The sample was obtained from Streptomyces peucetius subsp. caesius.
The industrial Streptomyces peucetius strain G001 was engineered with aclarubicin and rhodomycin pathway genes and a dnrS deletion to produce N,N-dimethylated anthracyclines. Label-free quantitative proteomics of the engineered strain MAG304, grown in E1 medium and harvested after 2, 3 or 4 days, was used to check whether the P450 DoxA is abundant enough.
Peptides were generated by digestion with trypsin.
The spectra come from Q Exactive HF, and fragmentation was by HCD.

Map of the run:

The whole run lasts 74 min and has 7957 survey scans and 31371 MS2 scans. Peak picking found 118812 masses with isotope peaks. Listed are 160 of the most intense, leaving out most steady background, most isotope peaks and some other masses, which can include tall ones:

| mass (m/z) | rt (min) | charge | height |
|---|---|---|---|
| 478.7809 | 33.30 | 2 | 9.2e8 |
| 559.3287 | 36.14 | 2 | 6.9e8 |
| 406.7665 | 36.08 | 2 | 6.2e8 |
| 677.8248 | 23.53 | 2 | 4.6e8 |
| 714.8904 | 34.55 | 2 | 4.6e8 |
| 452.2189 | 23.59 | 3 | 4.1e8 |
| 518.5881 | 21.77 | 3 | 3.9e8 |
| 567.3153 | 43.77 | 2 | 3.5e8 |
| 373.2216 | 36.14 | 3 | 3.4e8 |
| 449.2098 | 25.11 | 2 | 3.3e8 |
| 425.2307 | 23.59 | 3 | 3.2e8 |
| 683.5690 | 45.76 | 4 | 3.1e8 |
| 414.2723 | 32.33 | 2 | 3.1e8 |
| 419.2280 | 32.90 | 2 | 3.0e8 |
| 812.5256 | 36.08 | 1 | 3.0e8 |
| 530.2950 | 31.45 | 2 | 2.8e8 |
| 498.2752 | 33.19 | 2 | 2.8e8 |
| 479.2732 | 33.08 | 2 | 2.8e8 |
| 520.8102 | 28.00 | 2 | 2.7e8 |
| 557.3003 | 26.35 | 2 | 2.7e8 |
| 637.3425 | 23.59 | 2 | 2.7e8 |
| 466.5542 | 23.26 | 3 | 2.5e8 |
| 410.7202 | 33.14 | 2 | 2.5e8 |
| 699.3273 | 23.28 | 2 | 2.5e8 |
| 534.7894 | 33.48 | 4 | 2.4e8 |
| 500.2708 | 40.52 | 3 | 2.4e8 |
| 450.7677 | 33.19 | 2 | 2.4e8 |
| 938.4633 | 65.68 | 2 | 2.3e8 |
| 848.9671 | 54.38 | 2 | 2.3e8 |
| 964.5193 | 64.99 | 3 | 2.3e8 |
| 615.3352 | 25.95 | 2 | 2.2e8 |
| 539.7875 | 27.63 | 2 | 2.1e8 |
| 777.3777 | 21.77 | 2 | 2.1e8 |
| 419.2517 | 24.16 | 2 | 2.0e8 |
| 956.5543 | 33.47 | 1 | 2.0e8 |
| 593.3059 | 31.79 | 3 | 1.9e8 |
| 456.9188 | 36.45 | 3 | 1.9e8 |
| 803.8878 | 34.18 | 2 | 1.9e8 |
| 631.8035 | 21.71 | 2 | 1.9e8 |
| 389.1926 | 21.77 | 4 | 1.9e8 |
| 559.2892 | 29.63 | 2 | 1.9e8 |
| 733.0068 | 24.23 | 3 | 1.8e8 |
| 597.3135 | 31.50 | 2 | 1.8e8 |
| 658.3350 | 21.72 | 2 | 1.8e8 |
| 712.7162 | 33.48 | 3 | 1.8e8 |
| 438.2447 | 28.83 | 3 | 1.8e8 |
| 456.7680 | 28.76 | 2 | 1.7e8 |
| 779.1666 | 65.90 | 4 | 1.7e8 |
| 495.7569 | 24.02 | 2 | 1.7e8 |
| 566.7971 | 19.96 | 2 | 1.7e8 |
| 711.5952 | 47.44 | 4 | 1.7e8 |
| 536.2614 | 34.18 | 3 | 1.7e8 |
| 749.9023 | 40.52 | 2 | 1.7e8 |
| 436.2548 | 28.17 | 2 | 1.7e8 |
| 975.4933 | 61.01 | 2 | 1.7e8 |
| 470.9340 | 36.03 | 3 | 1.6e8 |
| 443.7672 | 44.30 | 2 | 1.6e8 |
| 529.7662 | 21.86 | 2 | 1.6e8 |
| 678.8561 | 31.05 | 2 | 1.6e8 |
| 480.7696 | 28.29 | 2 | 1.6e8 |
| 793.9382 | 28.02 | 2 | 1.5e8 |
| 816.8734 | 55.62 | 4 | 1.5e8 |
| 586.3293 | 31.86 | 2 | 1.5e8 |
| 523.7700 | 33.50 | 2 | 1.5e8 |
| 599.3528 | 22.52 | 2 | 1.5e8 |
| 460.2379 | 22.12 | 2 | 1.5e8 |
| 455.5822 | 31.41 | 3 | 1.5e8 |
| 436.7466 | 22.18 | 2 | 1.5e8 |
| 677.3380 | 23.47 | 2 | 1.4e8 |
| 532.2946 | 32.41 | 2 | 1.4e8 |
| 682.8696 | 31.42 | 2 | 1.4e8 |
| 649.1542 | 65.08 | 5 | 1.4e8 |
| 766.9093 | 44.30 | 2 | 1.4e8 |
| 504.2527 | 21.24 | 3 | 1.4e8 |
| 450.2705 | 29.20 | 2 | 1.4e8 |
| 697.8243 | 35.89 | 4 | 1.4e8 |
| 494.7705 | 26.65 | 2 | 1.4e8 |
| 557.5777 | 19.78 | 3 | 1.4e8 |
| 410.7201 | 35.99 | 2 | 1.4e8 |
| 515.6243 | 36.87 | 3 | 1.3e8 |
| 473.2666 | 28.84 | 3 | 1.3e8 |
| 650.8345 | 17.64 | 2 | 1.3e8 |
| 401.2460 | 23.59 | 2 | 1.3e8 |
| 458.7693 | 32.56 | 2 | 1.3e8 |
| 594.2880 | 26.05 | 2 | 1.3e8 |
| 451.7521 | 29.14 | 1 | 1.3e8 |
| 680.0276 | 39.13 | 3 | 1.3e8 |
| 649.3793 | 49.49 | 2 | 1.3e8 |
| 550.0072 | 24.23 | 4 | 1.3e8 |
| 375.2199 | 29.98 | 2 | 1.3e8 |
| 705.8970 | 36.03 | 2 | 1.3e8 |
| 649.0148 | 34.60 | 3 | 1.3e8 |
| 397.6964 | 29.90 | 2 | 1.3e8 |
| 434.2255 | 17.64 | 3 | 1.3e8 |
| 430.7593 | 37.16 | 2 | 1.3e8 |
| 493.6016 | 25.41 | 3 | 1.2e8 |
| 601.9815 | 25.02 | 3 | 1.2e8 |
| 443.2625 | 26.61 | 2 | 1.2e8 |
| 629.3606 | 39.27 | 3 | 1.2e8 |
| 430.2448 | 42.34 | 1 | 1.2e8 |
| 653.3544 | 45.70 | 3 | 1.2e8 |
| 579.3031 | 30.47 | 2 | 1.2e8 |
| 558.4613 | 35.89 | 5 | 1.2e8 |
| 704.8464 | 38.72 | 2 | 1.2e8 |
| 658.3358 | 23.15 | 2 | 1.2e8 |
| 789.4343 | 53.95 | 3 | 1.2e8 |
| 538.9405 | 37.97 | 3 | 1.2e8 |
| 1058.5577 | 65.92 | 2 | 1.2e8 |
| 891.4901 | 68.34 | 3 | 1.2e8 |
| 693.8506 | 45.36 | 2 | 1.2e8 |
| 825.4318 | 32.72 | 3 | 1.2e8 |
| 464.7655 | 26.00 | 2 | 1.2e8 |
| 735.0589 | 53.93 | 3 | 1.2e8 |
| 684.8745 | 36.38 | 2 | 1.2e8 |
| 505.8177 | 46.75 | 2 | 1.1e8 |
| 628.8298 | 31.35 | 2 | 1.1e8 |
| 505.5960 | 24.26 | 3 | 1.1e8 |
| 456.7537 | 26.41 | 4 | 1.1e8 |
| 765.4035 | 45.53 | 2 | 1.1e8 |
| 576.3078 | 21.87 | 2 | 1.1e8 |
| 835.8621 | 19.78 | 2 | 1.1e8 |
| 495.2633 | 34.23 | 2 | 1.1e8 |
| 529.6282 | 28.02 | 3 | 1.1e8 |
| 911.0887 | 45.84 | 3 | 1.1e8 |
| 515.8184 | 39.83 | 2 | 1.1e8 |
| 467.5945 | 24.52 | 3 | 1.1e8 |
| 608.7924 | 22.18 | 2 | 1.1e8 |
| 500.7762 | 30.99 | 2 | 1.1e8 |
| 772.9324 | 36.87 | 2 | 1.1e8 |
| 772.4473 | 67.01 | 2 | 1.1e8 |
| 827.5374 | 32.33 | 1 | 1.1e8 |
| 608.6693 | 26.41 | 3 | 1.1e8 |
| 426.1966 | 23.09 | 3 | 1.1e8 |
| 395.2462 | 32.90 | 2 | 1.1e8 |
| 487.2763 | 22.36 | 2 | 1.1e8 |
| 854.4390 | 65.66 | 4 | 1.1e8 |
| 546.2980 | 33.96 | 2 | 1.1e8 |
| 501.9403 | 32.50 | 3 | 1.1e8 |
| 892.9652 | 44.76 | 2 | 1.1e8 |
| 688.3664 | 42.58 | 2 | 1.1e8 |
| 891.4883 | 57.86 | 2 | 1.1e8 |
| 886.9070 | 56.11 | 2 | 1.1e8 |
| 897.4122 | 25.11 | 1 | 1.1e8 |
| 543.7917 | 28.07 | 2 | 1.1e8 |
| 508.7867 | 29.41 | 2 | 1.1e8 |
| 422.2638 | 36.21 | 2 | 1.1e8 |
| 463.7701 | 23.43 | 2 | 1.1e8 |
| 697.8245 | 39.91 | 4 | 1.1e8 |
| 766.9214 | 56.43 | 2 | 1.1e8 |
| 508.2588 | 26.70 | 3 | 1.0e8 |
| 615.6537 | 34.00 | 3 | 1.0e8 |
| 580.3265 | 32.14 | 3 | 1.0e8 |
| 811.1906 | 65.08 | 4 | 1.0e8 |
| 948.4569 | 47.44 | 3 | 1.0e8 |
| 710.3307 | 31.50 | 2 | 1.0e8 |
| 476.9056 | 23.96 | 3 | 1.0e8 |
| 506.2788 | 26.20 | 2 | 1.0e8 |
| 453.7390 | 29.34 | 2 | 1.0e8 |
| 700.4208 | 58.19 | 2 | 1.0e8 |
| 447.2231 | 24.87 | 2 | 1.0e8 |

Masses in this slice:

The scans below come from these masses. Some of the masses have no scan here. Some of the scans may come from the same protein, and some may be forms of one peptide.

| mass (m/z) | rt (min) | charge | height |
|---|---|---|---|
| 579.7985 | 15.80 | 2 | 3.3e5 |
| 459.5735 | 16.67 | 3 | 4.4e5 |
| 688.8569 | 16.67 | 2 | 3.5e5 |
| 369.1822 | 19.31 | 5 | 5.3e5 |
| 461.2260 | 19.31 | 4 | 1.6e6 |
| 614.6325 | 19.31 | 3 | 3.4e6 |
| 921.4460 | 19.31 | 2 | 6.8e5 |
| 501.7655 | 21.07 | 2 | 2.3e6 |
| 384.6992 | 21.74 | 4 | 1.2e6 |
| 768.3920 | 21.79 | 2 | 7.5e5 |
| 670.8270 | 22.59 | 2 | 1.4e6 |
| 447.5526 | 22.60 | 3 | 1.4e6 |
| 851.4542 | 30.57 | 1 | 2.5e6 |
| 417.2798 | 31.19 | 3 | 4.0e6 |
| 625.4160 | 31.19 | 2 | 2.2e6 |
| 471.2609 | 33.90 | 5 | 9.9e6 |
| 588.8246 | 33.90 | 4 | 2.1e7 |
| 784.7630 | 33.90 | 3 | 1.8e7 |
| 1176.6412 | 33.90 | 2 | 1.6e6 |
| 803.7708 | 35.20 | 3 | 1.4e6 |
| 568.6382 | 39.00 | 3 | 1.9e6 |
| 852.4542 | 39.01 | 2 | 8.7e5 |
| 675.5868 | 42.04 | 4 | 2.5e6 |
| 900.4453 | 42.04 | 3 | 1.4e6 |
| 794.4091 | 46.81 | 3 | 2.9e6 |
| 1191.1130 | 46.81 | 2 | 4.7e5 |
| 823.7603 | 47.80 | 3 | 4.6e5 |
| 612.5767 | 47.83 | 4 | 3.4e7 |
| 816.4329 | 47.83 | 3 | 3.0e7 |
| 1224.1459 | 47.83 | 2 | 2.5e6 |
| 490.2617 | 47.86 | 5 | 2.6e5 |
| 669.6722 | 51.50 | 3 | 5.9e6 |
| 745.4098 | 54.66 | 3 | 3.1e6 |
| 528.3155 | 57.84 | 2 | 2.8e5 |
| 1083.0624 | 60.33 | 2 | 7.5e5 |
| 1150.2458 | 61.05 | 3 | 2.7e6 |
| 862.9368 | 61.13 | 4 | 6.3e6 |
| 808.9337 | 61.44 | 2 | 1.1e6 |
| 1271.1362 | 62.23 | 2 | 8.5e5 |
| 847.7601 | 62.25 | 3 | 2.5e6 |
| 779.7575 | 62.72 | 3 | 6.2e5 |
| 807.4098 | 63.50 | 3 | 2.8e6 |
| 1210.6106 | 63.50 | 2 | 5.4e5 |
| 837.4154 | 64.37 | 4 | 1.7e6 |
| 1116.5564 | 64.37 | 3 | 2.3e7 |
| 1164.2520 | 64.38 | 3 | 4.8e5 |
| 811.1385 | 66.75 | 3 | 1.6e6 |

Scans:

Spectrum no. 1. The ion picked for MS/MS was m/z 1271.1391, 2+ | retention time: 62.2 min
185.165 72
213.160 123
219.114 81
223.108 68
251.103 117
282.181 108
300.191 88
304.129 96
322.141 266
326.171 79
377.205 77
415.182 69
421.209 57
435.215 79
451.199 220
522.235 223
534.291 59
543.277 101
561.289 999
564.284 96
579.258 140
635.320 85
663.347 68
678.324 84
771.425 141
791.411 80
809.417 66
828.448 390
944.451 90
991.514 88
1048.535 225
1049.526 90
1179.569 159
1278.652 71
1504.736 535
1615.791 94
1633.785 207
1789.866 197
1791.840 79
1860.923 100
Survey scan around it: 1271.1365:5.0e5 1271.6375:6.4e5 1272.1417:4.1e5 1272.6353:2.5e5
Fragment ions:
377.205  y3
561.289  y5
771.425  y7
828.448  y8
991.514  y9
1048.535  y10
1179.569  y11
1278.652  y12
1504.736  y14
1633.785  y15
1789.866  y17
1860.923  y18
213.160  b2
300.191  b3
534.291  b5
809.417  b8
543.277  y5-H2O
1615.791  y15-H2O
282.181  b3-H2O
663.347  b6-H2O
791.411  b8-H2O
185.165  a2
219.114  internal-AF
223.108  internal-SY-CO
251.103  internal-SY
304.129  internal-SYA-H2O
322.141  internal-SYA
326.171  internal-VEP
415.182  internal-PSTE
421.209  internal-VSYA
451.199  internal-VMGY
Best candidate: LVSYAFAGVEPEVMGYGPIPSTEK (confidence 99%)

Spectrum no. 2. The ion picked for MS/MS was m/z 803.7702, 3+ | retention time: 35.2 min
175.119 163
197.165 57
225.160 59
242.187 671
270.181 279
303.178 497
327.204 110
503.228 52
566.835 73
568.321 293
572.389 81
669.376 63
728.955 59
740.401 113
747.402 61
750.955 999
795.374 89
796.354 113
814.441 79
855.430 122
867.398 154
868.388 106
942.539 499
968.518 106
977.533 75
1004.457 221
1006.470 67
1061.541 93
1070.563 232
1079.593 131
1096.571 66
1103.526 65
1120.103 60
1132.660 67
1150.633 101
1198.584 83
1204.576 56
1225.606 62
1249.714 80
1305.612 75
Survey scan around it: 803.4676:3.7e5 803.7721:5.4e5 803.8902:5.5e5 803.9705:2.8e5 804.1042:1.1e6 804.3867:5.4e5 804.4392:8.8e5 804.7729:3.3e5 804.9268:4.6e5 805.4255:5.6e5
Fragment ions:
572.389  y5
942.539  y9
1079.593  y10
1150.633  y11
1249.714  y12
977.533  y19++
1070.563  y21++
1120.103  y22++
270.181  b2
327.204  b3
1061.541  b10
968.518  y19-H2O++
242.187  a2
Best candidate: [Carbamidomethyl]-IVGETGGKDFVVAHPSADRGVLK (confidence 40%)

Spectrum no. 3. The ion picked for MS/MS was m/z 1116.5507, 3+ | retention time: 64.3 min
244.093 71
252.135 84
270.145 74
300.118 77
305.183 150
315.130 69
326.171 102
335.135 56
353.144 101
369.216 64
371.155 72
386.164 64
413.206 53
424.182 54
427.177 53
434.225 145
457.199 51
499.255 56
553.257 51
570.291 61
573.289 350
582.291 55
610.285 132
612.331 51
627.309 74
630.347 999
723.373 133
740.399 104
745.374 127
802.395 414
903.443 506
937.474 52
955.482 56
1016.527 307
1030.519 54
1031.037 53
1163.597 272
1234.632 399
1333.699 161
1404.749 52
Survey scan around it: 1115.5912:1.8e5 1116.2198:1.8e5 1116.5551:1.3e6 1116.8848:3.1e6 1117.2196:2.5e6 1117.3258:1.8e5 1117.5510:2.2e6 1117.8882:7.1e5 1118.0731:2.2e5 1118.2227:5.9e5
Fragment ions:
305.183  y3
434.225  y4
630.347  y6
745.374  y7
802.395  y8
903.443  y9
1016.527  y10
1163.597  y11
1234.632  y12
1333.699  y13
1404.749  y14
499.255  b5
570.291  b6
627.309  b7
740.399  b8
955.482  b10
612.331  y6-H2O
553.257  b6-NH3
610.285  b7-NH3
723.373  b8-NH3
937.474  b10-H2O
244.093  internal-NE
252.135  internal-PTA-H2O
270.145  internal-PTA
315.130  internal-ANE
326.171  internal-PVE
369.216  internal-PTAV
371.155  internal-N[Deamidated]GPT
413.206  internal-PVES
Best candidate: IAANEAGINTLDDQFN[Deamidated]GPTAVAFITGDPVESAK (confidence 85%)

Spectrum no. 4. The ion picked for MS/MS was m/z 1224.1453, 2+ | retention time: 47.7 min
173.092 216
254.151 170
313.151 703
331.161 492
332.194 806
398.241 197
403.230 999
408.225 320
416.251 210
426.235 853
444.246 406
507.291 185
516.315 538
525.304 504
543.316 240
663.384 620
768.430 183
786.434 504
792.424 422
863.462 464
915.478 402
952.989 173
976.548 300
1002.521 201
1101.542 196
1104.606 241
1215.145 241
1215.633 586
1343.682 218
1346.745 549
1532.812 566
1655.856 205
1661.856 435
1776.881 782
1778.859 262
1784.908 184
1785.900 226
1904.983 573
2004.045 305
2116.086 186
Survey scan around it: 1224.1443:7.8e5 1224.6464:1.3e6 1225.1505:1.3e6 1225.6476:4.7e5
Fragment ions:
332.194  y3
403.230  y4
516.315  y5
663.384  y6
792.424  y7
863.462  y8
976.548  y9
1104.606  y10
1346.745  y13
1532.812  y15
1661.856  y16
1776.881  y17
1904.983  y18
952.989  y18++
2004.045  y19
1002.521  y19++
173.092  b2
331.161  b4
444.246  b5
543.316  b6
786.434  b8
915.478  b9
1101.542  b11
1343.682  b14
1655.856  b17
1784.908  b18
2116.086  b21
313.151  b4-H2O
426.235  b5-H2O
525.304  b6-H2O
768.430  b8-H2O
416.251  a5
1215.145  precursor-H2O++
1215.633  precursor-NH3++
1785.900  b18 iso1
Best candidate: TAGTIVKDEGEGGKQLAEFLAGQK (confidence 99%)

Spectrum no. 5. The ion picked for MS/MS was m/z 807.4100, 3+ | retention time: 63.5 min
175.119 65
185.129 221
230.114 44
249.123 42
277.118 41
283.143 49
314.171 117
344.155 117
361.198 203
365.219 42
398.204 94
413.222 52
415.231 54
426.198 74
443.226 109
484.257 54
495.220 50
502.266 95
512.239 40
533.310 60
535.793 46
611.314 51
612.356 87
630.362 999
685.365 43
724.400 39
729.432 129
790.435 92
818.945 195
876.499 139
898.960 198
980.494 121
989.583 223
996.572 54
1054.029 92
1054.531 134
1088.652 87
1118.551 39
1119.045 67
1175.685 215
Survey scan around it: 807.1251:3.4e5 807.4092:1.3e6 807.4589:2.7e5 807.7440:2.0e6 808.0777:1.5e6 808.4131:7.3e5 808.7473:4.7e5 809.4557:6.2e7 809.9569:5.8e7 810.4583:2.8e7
Fragment ions:
175.119  y1
361.198  y2
535.793  y8++
685.365  y11++
790.435  y13++
818.945  y14++
898.960  y15++
980.494  y16++
1054.029  y17++
1118.551  y18++
185.129  b2
314.171  b3
443.226  b4-H2O
1054.531  y17++ iso1
1119.045  y18++ iso1
Best candidate: ALEFYC[Carbamidomethyl]GPLGLEPVRVEEWR (confidence 99%)

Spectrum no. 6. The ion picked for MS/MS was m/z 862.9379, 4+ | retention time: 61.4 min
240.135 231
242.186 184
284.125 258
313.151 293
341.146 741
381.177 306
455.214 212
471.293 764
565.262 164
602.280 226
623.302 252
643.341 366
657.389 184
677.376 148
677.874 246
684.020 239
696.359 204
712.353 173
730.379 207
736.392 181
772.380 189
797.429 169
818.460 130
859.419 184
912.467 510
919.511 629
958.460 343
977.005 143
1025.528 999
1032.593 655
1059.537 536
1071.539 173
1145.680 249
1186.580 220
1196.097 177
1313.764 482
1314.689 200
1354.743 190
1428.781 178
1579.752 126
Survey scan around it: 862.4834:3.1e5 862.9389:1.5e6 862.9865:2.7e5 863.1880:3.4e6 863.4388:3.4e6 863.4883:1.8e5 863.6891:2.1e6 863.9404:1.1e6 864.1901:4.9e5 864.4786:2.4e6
Fragment ions:
471.293  y5
643.341  y7
772.380  y8
958.460  y9
1071.539  y10
1186.580  y11
1314.689  y12
977.005  y18++
1025.528  y19++
684.020  y19+++
797.429  b7
912.467  b8
1059.537  b9
242.186  internal-IK
284.125  internal-GEP
341.146  internal-PGGE
381.177  internal-GEPP
455.214  internal-PEID
602.280  internal-PEIDF
623.302  internal-PPADLE
Best candidate: SIEKPEIDFPGGEPPADLEIKDIWEGDGPVAK (confidence 90%)

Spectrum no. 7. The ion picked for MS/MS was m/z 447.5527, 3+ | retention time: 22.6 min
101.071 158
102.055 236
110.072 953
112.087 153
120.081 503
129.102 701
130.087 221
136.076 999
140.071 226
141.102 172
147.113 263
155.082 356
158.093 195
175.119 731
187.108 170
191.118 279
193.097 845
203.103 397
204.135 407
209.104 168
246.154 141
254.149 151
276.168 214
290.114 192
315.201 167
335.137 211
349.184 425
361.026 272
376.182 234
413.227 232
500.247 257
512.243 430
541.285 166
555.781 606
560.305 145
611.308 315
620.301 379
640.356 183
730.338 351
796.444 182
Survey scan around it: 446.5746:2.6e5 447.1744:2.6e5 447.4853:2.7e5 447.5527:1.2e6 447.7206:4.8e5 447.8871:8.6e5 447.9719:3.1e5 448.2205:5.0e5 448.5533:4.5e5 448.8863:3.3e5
Fragment ions:
175.119  y1
349.184  y3
512.243  y4
611.308  y5
555.781  y9++
620.301  y10++
730.338  b6
158.093  y1-NH3
203.103  a2
500.247  internal-ERVD
102.055  immonium E
112.087  immonium R-NH3
136.076  immonium Y
Best candidate: TEERVDVYSSR (confidence 99%)

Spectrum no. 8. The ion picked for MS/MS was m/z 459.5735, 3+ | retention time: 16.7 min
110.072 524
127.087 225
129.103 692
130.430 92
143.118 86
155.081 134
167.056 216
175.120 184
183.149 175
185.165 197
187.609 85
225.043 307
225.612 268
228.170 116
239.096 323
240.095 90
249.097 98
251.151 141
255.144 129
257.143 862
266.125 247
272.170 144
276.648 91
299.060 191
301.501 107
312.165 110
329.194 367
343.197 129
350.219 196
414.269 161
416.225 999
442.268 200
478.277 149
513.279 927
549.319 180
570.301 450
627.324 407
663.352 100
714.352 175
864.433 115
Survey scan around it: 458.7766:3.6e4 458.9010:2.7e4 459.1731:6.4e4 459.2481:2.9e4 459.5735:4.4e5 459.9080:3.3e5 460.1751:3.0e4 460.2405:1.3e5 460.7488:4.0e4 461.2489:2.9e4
Fragment ions:
175.120  y1
272.170  y2
329.194  y3
416.225  y4
513.279  y5
257.143  y5++
570.301  y6
627.324  y7
714.352  y8
350.219  b3
478.277  b4
549.319  b5
663.352  b6
864.433  b9
255.144  y2-NH3
312.165  y3-NH3
276.648  y6-H2O++
185.165  a2
127.087  internal-GP-CO
155.081  internal-GP
251.151  internal-IH
266.125  internal-HQ
110.072  immonium H
Best candidate: VIHQANSGGPSGPR (confidence 99%)

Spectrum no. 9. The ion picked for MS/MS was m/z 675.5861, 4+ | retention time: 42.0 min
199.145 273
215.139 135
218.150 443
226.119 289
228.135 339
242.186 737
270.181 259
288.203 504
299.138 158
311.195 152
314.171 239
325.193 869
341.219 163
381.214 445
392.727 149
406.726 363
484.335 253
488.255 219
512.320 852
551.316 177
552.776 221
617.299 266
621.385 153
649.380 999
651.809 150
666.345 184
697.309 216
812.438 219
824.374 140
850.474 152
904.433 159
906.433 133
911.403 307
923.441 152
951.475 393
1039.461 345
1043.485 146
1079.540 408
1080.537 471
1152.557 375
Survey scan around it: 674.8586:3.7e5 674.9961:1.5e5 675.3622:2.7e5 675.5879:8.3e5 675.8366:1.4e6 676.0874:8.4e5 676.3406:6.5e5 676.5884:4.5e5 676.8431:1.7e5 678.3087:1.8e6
Fragment ions:
218.150  y2
381.214  y3
551.316  y5
666.345  y6
951.475  y9
512.320  b4
649.380  b5
325.193  b5++
812.438  b6
406.726  b6++
488.255  b7++
552.776  b8++
617.299  b9++
697.309  b10++
621.385  a5
228.135  internal-LN
Best candidate: RLLEHYYEEC[Carbamidomethyl]LNKGDLDAVYAK (confidence 99%)

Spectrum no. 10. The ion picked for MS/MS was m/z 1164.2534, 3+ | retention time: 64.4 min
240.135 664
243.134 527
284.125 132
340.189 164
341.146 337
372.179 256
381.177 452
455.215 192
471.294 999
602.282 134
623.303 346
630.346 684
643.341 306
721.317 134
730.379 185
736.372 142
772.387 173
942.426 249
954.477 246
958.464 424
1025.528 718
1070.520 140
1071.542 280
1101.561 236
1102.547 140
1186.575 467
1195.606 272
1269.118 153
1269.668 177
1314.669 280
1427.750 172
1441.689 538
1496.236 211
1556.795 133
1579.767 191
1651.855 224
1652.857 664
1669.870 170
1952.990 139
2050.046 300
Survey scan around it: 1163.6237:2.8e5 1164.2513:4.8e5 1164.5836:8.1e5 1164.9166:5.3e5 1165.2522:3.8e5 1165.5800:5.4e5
Compared with scan 6, this peptide measures about 42.02 Da heavier. Shared peaks include scan 6's y5, y7, y8, y9, y10, y11, y12 and y19++. Moved by the same mass: scan 6's b8 to 954.477, b9 to 1101.561.
Fragment ions:
471.294  y5
643.341  y7
772.387  y8
958.464  y9
1071.542  y10
1186.575  y11
1314.669  y12
1427.750  y13
1556.795  y14
1669.870  y15
1952.990  y18
2050.046  y19
1025.528  y19++
1195.606  y23++
1269.118  y24++
1496.236  y28++
243.134  b2
372.179  b3
954.477  b8
1101.561  b9
1441.689  b13
1651.855  y15-H2O
1652.857  y15-NH3
284.125  internal-GEP
340.189  internal-PEI
341.146  internal-PGGE
381.177  internal-GEPP
455.215  internal-PEID
602.282  internal-PEIDF
623.303  internal-PPADLE
Best candidate: [Acetyl]-SIEKPEIDFPGGEPPADLEIKDIWEGDGPVAK (confidence 99%)

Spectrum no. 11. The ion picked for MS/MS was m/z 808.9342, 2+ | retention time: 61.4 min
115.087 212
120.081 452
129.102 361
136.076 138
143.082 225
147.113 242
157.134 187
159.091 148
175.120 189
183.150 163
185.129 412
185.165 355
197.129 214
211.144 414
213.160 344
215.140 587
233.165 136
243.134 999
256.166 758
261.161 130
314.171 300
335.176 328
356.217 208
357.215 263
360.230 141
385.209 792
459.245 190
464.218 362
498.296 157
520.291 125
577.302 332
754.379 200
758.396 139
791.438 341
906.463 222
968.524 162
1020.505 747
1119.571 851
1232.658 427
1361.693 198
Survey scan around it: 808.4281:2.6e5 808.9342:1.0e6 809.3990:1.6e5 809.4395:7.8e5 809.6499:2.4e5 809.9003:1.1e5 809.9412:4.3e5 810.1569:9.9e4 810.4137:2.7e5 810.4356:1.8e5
Fragment ions:
147.113  y1
335.176  y3
464.218  y4
577.302  y5
791.438  y7
906.463  y8
1020.505  y9
1119.571  y10
1232.658  y11
1361.693  y12
143.082  b2
256.166  b3
385.209  b4
498.296  b5
129.102  y1-H2O
115.087  a2
357.215  a4
157.134  internal-AL-CO
185.129  internal-AL
185.165  internal-IV-CO
197.129  internal-TL-H2O
213.160  internal-IV
215.140  internal-TL
243.134  internal-LE
314.171  internal-ALE
356.217  internal-LEI
Best candidate: AALEIVNDTLLEGMK (confidence 99%)

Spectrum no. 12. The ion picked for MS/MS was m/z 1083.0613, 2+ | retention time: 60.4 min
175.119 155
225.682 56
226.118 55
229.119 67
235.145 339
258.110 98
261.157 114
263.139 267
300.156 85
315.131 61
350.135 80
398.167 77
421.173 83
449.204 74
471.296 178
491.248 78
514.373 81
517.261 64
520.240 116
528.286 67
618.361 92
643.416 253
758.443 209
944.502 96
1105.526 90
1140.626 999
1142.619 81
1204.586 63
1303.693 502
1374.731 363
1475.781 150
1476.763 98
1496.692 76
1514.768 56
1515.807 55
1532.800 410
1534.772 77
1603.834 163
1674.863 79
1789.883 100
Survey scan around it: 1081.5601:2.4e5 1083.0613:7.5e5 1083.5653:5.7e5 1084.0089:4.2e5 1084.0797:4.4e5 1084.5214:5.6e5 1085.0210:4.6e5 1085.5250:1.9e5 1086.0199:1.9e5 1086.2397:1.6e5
Fragment ions:
175.119  y1
514.373  y4
643.416  y5
758.443  y6
944.502  y8
1140.626  y10
1303.693  y11
1374.731  y12
1475.781  y13
1532.800  y14
1603.834  y15
1674.863  y16
1789.883  y17
263.139  b2
491.248  b4
1514.768  y14-H2O
235.145  a2
229.119  internal-ID
258.110  internal-DAA
300.156  internal-IDA
315.131  internal-DAAG
Best candidate: YVIDAAGTAYPVADDELLLR (confidence 99%)

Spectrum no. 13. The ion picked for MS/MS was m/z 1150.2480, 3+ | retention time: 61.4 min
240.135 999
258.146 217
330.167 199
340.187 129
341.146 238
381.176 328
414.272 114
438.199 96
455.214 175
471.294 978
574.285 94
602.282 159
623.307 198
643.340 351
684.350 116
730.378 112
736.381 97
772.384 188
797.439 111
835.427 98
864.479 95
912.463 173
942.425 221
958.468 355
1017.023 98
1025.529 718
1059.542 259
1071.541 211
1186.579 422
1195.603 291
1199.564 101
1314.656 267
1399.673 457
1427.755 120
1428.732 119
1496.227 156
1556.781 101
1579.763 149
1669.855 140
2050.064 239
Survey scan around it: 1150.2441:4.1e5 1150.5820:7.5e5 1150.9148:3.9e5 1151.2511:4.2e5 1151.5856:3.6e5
The same neutral mass as scan 6, at another charge and at about the same time. Recurring here: that scan's b9, y5, y7, y8, y9, y10, y11 and y19++.
Fragment ions:
414.272  y4
471.294  y5
643.340  y7
772.384  y8
958.468  y9
1071.541  y10
1186.579  y11
1314.656  y12
1427.755  y13
1556.781  y14
1669.855  y15
835.427  y15++
2050.064  y19
1025.529  y19++
1195.603  y23++
1496.227  y28++
330.167  b3
684.350  b6
797.439  b7
912.463  b8
1059.542  b9
1399.673  b13
1017.023  y19-NH3++
240.135  internal-EK-H2O
258.146  internal-EK
340.187  internal-PEI
341.146  internal-PGGE
381.176  internal-GEPP
438.199  internal-PGGEP
455.214  internal-PEID
602.282  internal-PEIDF
623.307  internal-PPADLE
Best candidate: SIEKPEIDFPGGEPPADLEIKDIWEGDGPVAK (confidence 99%)

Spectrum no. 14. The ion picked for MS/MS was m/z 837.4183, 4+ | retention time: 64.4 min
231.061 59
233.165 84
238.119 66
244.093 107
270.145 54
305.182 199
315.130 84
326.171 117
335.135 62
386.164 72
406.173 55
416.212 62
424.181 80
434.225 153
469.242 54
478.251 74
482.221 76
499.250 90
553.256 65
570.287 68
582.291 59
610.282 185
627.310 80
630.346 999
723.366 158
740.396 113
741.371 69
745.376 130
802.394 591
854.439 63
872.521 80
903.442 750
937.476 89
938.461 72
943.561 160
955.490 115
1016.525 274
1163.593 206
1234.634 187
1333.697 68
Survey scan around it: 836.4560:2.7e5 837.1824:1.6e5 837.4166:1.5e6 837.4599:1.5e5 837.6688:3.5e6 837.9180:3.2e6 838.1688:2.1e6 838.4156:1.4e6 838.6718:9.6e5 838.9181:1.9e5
Relative to scan 3, this peptide measures about 0.99 Da lighter. The peaks in common include scan 3's y6, y7, y8, y9, y10, y11, y12 and y13.
Fragment ions:
305.182  y3
434.225  y4
630.346  y6
745.376  y7
802.394  y8
903.442  y9
1016.525  y10
1163.593  y11
1234.634  y12
1333.697  y13
499.250  b5
570.287  b6
627.310  b7
740.396  b8
854.439  b9
955.490  b10
416.212  y4-H2O
482.221  b5-NH3
553.256  b6-NH3
610.282  b7-NH3
723.366  b8-NH3
937.476  b10-H2O
938.461  b10-NH3
231.061  internal-DD
244.093  internal-NE
270.145  internal-PTA
315.130  internal-ANE
326.171  internal-PVE
386.164  internal-AANE
Best candidate: IAANEAGINTLDDQFNGPTAVAFITGDPVESAK (confidence 99%)

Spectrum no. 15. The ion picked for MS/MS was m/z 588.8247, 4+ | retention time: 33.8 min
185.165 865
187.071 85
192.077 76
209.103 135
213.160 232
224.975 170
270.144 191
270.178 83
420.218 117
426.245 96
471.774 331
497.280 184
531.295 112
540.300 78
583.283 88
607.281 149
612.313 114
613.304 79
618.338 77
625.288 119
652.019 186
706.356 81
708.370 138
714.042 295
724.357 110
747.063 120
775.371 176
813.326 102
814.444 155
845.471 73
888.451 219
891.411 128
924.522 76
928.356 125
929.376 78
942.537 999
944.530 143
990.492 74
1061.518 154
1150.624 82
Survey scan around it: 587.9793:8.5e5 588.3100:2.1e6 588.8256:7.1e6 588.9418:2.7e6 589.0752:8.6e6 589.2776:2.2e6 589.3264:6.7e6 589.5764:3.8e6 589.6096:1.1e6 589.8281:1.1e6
Fragment ions:
845.471  y8
942.537  y9
471.774  y9++
540.300  y10++
1150.624  y11
618.338  y18+++
652.019  y19+++
714.042  y21+++
747.063  y22+++
213.160  b2
270.178  b3
924.522  y9-H2O
531.295  y10-H2O++
420.218  b9-H2O++
185.165  a2
187.071  internal-GE
209.103  internal-AH
Best candidate: IVGETGGKDFVVAHPSADRGVLK (confidence 90%)

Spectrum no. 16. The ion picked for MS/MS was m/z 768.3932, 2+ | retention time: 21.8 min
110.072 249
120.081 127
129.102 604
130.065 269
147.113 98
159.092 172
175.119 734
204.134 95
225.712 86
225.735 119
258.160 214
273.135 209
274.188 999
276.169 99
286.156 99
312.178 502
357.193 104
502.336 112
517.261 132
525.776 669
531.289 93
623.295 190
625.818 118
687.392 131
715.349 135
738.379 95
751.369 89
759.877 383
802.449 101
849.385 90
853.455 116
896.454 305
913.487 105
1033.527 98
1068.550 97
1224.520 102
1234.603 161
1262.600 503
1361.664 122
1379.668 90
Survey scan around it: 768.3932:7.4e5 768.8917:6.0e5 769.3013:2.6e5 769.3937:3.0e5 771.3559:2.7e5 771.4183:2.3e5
Fragment ions:
175.119  y1
274.188  y2
531.289  y4
687.392  y5
913.487  y7
525.776  y8++
625.818  y10++
286.156  b2
357.193  b3
623.295  b5
849.385  b7
1262.600  b10
1361.664  b11
896.454  y7-NH3
1033.527  y8-NH3
517.261  y8-NH3++
258.160  a2
1234.603  a10
759.877  precursor-NH3++
110.072  immonium H
159.092  immonium W
Best candidate: WVAEHPERQEVR (confidence 99%)

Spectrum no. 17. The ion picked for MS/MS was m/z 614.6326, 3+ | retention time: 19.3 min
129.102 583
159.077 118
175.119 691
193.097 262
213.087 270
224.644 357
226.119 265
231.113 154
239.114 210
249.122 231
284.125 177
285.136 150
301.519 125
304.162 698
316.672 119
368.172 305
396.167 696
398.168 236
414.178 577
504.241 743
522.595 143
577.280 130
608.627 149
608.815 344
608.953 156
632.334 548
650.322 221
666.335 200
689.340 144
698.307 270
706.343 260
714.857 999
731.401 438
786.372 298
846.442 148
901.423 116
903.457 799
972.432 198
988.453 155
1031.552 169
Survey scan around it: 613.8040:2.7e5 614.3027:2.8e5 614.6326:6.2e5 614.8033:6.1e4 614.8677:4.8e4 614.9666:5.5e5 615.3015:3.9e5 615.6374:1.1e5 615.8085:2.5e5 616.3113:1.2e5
Fragment ions:
175.119  y1
304.162  y2
504.241  y4
632.334  y5
316.672  y5++
731.401  y6
846.442  y7
903.457  y8
1031.552  y9
608.815  y11++
666.335  y12++
714.857  y13++
522.595  y14+++
414.178  b3
706.343  y13-NH3++
396.167  b3-H2O
249.122  a2
608.627  precursor-H2O+++
608.953  precursor-NH3+++
213.087  internal-PD
284.125  internal-PDA
285.136  internal-FH
398.168  internal-PDAN
Best candidate: EFHPDANKGDVKAEER (confidence 99%)

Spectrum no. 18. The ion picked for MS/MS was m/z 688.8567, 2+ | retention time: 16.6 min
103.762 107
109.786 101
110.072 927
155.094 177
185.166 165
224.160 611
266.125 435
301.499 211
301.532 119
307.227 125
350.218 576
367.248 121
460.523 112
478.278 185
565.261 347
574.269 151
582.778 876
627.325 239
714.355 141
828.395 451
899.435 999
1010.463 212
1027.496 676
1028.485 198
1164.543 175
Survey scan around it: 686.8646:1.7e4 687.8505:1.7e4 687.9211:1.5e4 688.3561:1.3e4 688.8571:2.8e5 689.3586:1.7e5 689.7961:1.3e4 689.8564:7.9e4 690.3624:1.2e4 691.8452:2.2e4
Same neutral mass as scan 8, in a different charge state and at about the same time. Recurring here: scan 8's b3, b4, y7 and y8.
Fragment ions:
627.325  y7
714.355  y8
828.395  y9
899.435  y10
1027.496  y11
1164.543  y12
582.778  y12++
350.218  b3
478.278  b4
1010.463  y11-NH3
574.269  y12-NH3++
185.166  a2
266.125  internal-HQ
110.072  immonium H
Best candidate: VIHQANSGGPSGPR (confidence 90%)

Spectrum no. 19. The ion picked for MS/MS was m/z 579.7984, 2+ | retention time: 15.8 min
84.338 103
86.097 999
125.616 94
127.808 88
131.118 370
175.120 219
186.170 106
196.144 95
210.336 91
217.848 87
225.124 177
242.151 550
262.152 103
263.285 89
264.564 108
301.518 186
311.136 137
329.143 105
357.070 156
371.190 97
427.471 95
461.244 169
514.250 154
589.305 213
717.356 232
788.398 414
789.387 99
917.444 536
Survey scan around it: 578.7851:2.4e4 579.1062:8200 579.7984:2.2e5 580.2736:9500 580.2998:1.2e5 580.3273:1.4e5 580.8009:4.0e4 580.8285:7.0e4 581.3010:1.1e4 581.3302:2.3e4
Fragment ions:
175.120  y1
262.152  y2
461.244  y4
589.305  y5
717.356  y6
788.398  y7
917.444  y8
242.151  b2
371.190  b3
514.250  y9-H2O++
225.124  b2-NH3
311.136  internal-QEA-H2O
329.143  internal-QEA
86.097  immonium L/I
Best candidate: LQEAQQAQSR (confidence 99%)

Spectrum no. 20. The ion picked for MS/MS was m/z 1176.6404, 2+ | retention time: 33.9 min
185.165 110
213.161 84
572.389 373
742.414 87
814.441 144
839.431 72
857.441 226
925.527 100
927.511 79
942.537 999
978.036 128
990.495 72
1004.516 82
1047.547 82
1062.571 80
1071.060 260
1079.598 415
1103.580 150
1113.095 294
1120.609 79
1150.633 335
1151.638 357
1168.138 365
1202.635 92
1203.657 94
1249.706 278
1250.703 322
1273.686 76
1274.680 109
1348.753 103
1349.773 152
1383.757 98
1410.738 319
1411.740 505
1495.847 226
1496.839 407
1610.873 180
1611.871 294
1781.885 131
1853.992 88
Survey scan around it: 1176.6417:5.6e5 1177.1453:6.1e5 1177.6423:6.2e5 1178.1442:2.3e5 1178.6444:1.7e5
The same neutral mass as scan 15, at another charge and at about the same time. Recurring here: that scan's b2, y9 and y11.
Fragment ions:
572.389  y5
942.537  y9
1079.598  y10
1150.633  y11
1249.706  y12
1495.847  y14
1610.873  y15
213.161  b2
742.414  b8
857.441  b9
1004.516  b10
1103.580  b11
1202.635  b12
1273.686  b13
1410.738  b14
925.527  y9-NH3
1062.571  y10-NH3
839.431  b9-H2O
185.165  a2
1168.138  precursor-NH3++
1151.638  y11 iso1
1250.703  y12 iso1
1274.680  b13 iso1
1411.740  b14 iso1
1496.839  y14 iso1
1611.871  y15 iso1
Best candidate: IVGETGGKDFVVAHPSADRGVLK (confidence 90%)

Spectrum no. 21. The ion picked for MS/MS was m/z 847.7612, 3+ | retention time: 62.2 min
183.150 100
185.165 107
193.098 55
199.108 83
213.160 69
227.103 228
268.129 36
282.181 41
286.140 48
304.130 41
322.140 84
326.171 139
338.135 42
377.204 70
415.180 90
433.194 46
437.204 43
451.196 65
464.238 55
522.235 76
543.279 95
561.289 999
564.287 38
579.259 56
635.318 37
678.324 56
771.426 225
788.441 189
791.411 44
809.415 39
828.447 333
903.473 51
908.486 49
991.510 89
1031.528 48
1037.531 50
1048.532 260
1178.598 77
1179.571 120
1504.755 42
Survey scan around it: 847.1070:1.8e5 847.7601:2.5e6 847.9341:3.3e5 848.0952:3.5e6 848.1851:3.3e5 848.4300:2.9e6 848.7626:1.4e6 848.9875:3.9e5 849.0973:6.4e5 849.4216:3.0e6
The same neutral mass as scan 1, at another charge and at about the same time. Shared peaks include scan 1's b8, y3, y5, y7, y8, y9, y10 and y11.
Fragment ions:
377.204  y3
464.238  y4
561.289  y5
771.426  y7
828.447  y8
991.510  y9
1048.532  y10
1179.571  y11
213.160  b2
809.415  b8
908.486  b9
1037.531  b10
543.279  y5-H2O
282.181  b3-H2O
791.411  b8-H2O
185.165  a2
199.108  internal-EP-CO
227.103  internal-EP
268.129  internal-GVE-H2O
286.140  internal-GVE
304.130  internal-SYA-H2O
322.140  internal-SYA
326.171  internal-VEP
415.180  internal-PSTE
Best candidate: LVSYAFAGVEPEVMGYGPIPSTEK (confidence 99%)

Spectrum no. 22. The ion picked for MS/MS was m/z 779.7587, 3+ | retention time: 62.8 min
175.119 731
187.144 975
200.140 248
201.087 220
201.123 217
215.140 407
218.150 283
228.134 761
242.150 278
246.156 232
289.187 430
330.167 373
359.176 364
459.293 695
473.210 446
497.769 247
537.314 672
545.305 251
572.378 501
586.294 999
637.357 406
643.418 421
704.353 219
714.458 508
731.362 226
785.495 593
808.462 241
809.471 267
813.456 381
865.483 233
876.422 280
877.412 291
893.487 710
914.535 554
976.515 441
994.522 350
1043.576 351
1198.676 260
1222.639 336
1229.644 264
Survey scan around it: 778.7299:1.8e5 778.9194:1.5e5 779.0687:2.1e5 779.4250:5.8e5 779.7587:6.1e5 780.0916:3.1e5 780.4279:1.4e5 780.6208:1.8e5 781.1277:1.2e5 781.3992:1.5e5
Fragment ions:
218.150  y2
289.187  y3
459.293  y5
572.378  y6
643.418  y7
714.458  y8
785.495  y9
914.535  y10
1043.576  y11
1229.644  y13
473.210  b4
586.294  b5
893.487  b8
994.522  b9
497.769  b9++
1222.639  b11
200.140  y2-H2O
201.123  y2-NH3
976.515  b9-H2O
545.305  b10-H2O++
187.144  internal-IT-CO
201.087  internal-AE
215.140  internal-IT
242.150  internal-ALG
330.167  internal-TLD
637.357  internal-PPITLD
Best candidate: DSNRLPPITLDAEEAAALGLAAK isolated at M+1 (confidence 99%)

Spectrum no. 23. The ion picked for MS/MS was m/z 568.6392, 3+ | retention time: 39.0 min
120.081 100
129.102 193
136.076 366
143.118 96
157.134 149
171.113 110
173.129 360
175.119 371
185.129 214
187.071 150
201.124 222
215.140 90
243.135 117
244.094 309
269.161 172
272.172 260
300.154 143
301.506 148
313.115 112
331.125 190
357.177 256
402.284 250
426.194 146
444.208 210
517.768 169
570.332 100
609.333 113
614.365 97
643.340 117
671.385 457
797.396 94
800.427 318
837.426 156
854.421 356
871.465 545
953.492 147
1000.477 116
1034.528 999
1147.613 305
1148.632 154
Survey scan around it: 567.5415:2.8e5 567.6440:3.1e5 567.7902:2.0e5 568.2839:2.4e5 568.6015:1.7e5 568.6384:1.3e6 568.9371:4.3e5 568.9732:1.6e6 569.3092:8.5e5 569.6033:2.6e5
Fragment ions:
175.119  y1
402.284  y3
614.365  y5
671.385  y6
800.427  y7
871.465  y8
1034.528  y9
517.768  y9++
1147.613  y10
201.124  b2
444.208  b5
173.129  a2
187.071  internal-GE
215.140  internal-EL-CO
243.135  internal-EL
244.094  internal-GGE
300.154  internal-GEL
331.125  internal-SGGE
357.177  internal-GGEL
136.076  immonium Y
Best candidate: LSGGELIYAEGPDKVR (confidence 99%)

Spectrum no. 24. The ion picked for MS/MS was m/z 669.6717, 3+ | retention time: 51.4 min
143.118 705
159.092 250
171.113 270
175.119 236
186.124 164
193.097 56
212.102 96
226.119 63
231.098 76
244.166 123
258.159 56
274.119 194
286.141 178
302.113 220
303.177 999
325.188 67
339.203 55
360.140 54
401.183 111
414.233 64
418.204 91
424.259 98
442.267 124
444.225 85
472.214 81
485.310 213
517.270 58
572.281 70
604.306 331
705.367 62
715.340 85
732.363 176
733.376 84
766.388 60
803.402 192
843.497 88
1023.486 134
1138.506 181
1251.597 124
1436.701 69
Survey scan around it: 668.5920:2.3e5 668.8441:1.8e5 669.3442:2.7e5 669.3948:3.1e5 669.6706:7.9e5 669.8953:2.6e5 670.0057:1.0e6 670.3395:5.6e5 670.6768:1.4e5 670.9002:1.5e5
Fragment ions:
175.119  y1
303.177  y2
418.204  y3
517.270  y4
604.306  y5
732.363  y6
803.402  y7
1023.486  y9
1138.506  y10
1251.597  y11
1436.701  y13
171.113  b2
286.141  b3
472.214  b4
715.340  y6-NH3
143.118  a2
444.225  a4
186.124  internal-GK
274.119  internal-DW-CO
302.113  internal-DW
401.183  internal-VDW
414.233  internal-GKLD
159.092  immonium W
Best candidate: AVDWVGKLDGYAQSVDQR (confidence 99%)

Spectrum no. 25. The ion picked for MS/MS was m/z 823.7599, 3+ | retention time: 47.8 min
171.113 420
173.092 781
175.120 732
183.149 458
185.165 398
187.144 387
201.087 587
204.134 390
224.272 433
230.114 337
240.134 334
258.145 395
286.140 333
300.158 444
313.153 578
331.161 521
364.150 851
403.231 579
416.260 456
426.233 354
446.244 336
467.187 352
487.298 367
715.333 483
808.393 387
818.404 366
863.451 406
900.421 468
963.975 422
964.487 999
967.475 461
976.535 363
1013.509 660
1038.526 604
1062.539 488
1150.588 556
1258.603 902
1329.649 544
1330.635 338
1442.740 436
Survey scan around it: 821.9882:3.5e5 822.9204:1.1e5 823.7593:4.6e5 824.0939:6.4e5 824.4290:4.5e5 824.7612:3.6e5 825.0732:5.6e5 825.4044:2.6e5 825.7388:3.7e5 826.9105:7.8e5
Fragment ions:
403.231  y4
863.451  y8
976.535  y9
963.975  y18++
1013.509  y19++
173.092  b2
230.114  b3
331.161  b4
258.145  y2-NH3
313.153  b4-H2O
426.233  b5-H2O
Best candidate: TAGTIVKDEGEGGKQLAEFLAGQK and a sodium ion in place of a proton (+21.982 Da), position not fixed by the fragments (confidence 40%)

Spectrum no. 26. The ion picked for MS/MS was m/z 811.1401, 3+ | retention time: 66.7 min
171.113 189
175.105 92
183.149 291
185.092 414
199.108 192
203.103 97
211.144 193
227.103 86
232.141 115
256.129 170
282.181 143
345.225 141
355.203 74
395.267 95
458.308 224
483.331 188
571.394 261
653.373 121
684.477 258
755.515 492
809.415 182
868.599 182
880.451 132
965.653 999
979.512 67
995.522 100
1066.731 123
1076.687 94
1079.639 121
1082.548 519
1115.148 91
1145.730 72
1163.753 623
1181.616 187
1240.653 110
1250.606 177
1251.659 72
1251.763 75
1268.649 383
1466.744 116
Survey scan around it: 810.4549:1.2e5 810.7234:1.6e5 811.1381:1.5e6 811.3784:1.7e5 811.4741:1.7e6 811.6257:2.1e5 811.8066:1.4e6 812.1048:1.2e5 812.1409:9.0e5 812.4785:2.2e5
Fragment ions:
232.141  y2
345.225  y3
458.308  y4
571.394  y5
684.477  y6
755.515  y7
868.599  y8
965.653  y9
483.331  y9++
1163.753  y11
1079.639  y20++
1115.148  y21++
203.103  b2
1082.548  b10
1181.616  b11
1268.649  b12
1466.744  b14
185.092  b2-H2O
256.129  b3-H2O
1240.653  a12
171.113  internal-LG
183.149  internal-PL-CO
199.108  internal-PT
211.144  internal-PL
227.103  internal-PE
282.181  internal-PLA
395.267  internal-PLAL
Best candidate: TTAPTRPELDVSPTPLALLLLGR (confidence 99%)

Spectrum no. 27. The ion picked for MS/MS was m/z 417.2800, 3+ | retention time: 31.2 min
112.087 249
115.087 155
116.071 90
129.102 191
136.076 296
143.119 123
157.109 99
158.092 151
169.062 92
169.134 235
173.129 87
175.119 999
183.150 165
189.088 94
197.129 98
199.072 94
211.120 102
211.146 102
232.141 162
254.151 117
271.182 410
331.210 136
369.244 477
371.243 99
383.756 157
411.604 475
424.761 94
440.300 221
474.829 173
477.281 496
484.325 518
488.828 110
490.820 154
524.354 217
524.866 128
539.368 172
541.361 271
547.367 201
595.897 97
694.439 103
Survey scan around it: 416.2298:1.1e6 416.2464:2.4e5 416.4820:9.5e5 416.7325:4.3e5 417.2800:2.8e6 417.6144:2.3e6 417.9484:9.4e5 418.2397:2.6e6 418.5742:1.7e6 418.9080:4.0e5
Fragment ions:
175.119  y1
484.325  y4
490.820  y9++
547.367  y10++
440.300  b4
539.368  b5
383.756  b7++
488.828  b9++
157.109  y1-H2O
158.092  y1-NH3
694.439  y6-NH3
411.604  precursor-NH3+++
112.087  immonium R-NH3
Best candidate: RLLGVARPIVR (confidence 99%)

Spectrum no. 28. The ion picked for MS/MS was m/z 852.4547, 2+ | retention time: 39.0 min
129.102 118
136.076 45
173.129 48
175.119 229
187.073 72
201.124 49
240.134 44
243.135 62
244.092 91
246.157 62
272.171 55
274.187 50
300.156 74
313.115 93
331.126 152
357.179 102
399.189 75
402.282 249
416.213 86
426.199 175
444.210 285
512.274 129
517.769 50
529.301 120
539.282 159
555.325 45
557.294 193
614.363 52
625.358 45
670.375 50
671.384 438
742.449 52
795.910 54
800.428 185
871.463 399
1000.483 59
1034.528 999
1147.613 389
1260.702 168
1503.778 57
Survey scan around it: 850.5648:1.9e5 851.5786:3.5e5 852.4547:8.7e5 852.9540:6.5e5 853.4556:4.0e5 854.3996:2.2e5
The same neutral mass as scan 23, in a different charge state and at about the same time. Shared peaks include scan 23's y3, y5, y6, y7, y8, y9, y9++ and y10.
Fragment ions:
175.119  y1
274.187  y2
402.282  y3
614.363  y5
671.384  y6
800.428  y7
871.463  y8
1034.528  y9
517.769  y9++
1147.613  y10
1260.702  y11
1503.778  y14
795.910  y15++
201.124  b2
444.210  b5
557.294  b6
670.375  b7
240.134  b3-H2O
426.199  b5-H2O
539.282  b6-H2O
173.129  a2
416.213  a5
529.301  a6
187.073  internal-GE
243.135  internal-EL
244.092  internal-GGE
300.156  internal-GEL
331.126  internal-SGGE
357.179  internal-GGEL
136.076  immonium Y
Best candidate: LSGGELIYAEGPDKVR (confidence 99%)

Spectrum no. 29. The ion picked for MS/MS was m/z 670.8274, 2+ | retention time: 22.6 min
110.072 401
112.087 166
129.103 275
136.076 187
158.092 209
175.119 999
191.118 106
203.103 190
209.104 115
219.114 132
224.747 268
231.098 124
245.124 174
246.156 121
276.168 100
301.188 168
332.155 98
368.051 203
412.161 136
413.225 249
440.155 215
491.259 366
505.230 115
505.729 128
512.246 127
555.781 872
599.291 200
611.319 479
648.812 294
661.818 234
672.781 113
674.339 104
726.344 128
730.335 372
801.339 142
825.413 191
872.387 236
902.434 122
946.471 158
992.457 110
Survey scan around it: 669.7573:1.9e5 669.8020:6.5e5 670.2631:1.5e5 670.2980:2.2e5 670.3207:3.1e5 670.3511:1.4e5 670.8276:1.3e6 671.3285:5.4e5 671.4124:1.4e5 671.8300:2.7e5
Same neutral mass as scan 7, in a different charge state and at about the same time. The peaks in common include scan 7's b6, y1, y4, y5 and y9++.
Fragment ions:
175.119  y1
512.246  y4
611.319  y5
726.344  y6
825.413  y7
491.259  y8++
555.781  y9++
231.098  b2
730.335  b6
992.457  b8
158.092  y1-NH3
245.124  y2-NH3
332.155  y3-NH3
203.103  a2
661.818  precursor-H2O++
112.087  immonium R-NH3
136.076  immonium Y
Best candidate: TEERVDVYSSR (confidence 99%)

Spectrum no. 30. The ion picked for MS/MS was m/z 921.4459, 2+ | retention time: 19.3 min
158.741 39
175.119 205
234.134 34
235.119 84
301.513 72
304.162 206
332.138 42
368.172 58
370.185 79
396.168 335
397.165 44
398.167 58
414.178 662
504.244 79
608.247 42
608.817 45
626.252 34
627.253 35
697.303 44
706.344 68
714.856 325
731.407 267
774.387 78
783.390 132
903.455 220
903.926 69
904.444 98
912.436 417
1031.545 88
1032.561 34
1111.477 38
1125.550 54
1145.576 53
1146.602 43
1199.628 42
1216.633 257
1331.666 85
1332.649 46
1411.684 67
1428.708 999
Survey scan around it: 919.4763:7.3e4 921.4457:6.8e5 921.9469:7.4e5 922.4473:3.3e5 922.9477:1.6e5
Same neutral mass as scan 17, in a different charge state and at about the same time. Recurring here: scan 17's y1, y2, y4, y6, y8, y9, y11++ and y13++.
Fragment ions:
175.119  y1
304.162  y2
504.244  y4
731.407  y6
903.455  y8
1031.545  y9
1145.576  y10
1216.633  y11
608.817  y11++
1331.666  y12
1428.708  y13
714.856  y13++
783.390  y14++
414.178  b3
626.252  b5
697.303  b6
1111.477  b10
1411.684  y13-NH3
706.344  y13-NH3++
774.387  y14-H2O++
396.168  b3-H2O
608.247  b5-H2O
912.436  precursor-H2O++
235.119  internal-HP
398.167  internal-PDAN
Best candidate: EFHPDANKGDVKAEER (confidence 99%)

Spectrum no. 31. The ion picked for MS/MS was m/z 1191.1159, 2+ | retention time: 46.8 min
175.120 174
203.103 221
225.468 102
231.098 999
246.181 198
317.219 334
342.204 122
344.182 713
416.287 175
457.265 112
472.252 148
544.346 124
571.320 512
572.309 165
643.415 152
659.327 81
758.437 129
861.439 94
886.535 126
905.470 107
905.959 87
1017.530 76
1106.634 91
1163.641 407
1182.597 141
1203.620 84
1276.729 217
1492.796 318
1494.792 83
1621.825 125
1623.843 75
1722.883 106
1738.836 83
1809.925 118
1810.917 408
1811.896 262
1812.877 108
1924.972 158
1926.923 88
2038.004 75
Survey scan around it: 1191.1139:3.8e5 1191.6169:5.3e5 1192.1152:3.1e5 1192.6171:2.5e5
Fragment ions:
246.181  y2
317.219  y3
416.287  y4
544.346  y5
643.415  y6
758.437  y7
886.535  y8
1106.634  y10
1163.641  y11
1276.729  y12
1492.796  y14
1621.825  y15
1722.883  y16
1809.925  y17
905.470  y17++
1924.972  y18
231.098  b2
344.182  b3
457.265  b4
659.327  b6
203.103  a2
1182.597  precursor-NH3++
342.204  internal-IID
Best candidate: TEIIDSTESELGGYKDVQVAVK (confidence 99%)

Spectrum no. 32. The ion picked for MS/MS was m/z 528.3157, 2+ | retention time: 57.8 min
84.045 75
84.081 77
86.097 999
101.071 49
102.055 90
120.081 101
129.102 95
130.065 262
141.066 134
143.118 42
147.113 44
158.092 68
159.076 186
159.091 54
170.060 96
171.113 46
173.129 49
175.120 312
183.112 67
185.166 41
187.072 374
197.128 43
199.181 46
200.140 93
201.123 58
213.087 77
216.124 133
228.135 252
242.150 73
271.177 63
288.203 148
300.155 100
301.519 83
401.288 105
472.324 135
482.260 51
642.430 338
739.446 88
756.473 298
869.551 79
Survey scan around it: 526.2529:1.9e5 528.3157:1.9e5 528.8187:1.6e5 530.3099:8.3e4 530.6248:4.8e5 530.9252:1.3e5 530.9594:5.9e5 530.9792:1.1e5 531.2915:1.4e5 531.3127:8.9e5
Fragment ions:
175.120  y1
288.203  y2
401.288  y3
472.324  y4
642.430  y6
756.473  y7
869.551  y8
187.072  b2
300.155  b3
158.092  y1-NH3
271.177  y2-NH3
739.446  y7-NH3
159.076  a2
143.118  internal-LG-CO
171.113  internal-LG
200.140  internal-LN-CO
228.135  internal-LN
242.150  internal-LGA
84.045  immonium E-H2O
86.097  immonium L/I
102.055  immonium E
Best candidate: GELNLGALLR (confidence 99%)

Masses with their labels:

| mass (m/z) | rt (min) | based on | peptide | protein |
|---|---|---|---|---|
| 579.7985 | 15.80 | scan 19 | LQEAQQAQSR | eccB |
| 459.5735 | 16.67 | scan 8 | VIHQANSGGPSGPR | Glycosyltransferase (A0ABY6I533) |
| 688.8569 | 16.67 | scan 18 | VIHQANSGGPSGPR | Glycosyltransferase (A0ABY6I533) |
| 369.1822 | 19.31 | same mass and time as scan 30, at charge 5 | EFHPDANKGDVKAEER | - |
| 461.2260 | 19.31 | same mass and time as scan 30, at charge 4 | EFHPDANKGDVKAEER | - |
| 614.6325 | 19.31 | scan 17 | EFHPDANKGDVKAEER | - |
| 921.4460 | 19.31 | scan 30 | EFHPDANKGDVKAEER | - |
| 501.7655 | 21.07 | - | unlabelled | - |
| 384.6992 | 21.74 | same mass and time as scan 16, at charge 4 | WVAEHPERQEVR | - |
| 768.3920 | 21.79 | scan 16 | WVAEHPERQEVR | - |
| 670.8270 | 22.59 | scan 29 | TEERVDVYSSR | Glycosyltransferase (A0ABY6I533) |
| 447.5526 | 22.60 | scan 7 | TEERVDVYSSR | Glycosyltransferase (A0ABY6I533) |
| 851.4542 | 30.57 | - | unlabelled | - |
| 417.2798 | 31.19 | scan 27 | RLLGVARPIVR | - |
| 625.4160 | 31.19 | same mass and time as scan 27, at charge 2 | RLLGVARPIVR | - |
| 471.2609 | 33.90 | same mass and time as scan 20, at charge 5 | IVGETGGKDFVVAHPSADRGVLK | - |
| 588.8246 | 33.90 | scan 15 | IVGETGGKDFVVAHPSADRGVLK | - |
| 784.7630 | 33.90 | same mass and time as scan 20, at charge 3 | IVGETGGKDFVVAHPSADRGVLK | - |
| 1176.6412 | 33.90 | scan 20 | IVGETGGKDFVVAHPSADRGVLK | - |
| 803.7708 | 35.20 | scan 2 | [Carbamidomethyl]-IVGETGGKDFVVAHPSADRGVLK (only a guess) | - |
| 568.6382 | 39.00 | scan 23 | LSGGELIYAEGPDKVR | eccB |
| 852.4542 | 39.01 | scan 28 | LSGGELIYAEGPDKVR | eccB |
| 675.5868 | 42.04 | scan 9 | RLLEHYYEEC[Carbamidomethyl]LNKGDLDAVYAK | - |
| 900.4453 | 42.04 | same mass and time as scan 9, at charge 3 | RLLEHYYEEC[Carbamidomethyl]LNKGDLDAVYAK | - |
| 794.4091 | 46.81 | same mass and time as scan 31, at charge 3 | TEIIDSTESELGGYKDVQVAVK | - |
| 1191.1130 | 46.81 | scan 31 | TEIIDSTESELGGYKDVQVAVK | - |
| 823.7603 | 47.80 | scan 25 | TAGTIVKDEGEGGKQLAEFLAGQK and a sodium ion in place of a proton (+21.982 Da), position not fixed by the fragments (only a guess) | - |
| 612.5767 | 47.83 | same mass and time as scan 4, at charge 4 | TAGTIVKDEGEGGKQLAEFLAGQK | - |
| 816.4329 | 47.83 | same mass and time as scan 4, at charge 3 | TAGTIVKDEGEGGKQLAEFLAGQK | - |
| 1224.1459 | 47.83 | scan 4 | TAGTIVKDEGEGGKQLAEFLAGQK | - |
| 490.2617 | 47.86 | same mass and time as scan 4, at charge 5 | TAGTIVKDEGEGGKQLAEFLAGQK | - |
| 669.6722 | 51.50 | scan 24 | AVDWVGKLDGYAQSVDQR | - |
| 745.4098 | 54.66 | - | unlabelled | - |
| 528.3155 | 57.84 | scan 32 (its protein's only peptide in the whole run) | GELNLGALLR | NAD(P)H-quinone oxidoreductase (A0ABY6I8K6) (rests on one peptide) |
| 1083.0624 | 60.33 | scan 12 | YVIDAAGTAYPVADDELLLR | eccB |
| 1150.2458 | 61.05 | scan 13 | SIEKPEIDFPGGEPPADLEIKDIWEGDGPVAK | - |
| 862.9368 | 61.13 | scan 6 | SIEKPEIDFPGGEPPADLEIKDIWEGDGPVAK | - |
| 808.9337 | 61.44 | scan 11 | AALEIVNDTLLEGMK | - |
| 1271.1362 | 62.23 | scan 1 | LVSYAFAGVEPEVMGYGPIPSTEK | - |
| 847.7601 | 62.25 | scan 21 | LVSYAFAGVEPEVMGYGPIPSTEK | - |
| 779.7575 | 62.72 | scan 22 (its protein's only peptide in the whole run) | DSNRLPPITLDAEEAAALGLAAK isolated at M+1 | WYL domain-containing protein (A0ABY6I2K5) (rests on one peptide) |
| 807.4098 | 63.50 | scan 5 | ALEFYC[Carbamidomethyl]GPLGLEPVRVEEWR | - |
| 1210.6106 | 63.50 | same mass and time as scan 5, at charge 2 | ALEFYC[Carbamidomethyl]GPLGLEPVRVEEWR | - |
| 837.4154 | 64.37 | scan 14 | IAANEAGINTLDDQFNGPTAVAFITGDPVESAK | - |
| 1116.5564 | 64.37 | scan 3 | IAANEAGINTLDDQFN[Deamidated]GPTAVAFITGDPVESAK | - |
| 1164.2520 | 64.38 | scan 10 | [Acetyl]-SIEKPEIDFPGGEPPADLEIKDIWEGDGPVAK | - |
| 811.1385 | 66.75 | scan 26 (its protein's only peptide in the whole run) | TTAPTRPELDVSPTPLALLLLGR | nadA (rests on one peptide) |

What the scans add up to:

- Scans 7, 8, 18 and 29: 2 peptides of Glycosyltransferase (OGH68_11780, A0ABY6I533). These scans cover residues 70-83 and 143-153 of its 410 residues.
- Scans 12, 19, 23 and 28: 3 peptides of Type VII secretion protein EccB (eccB, A0ABY6IDF4). These scans cover residues 191-226 and 463-472 of its 508 residues.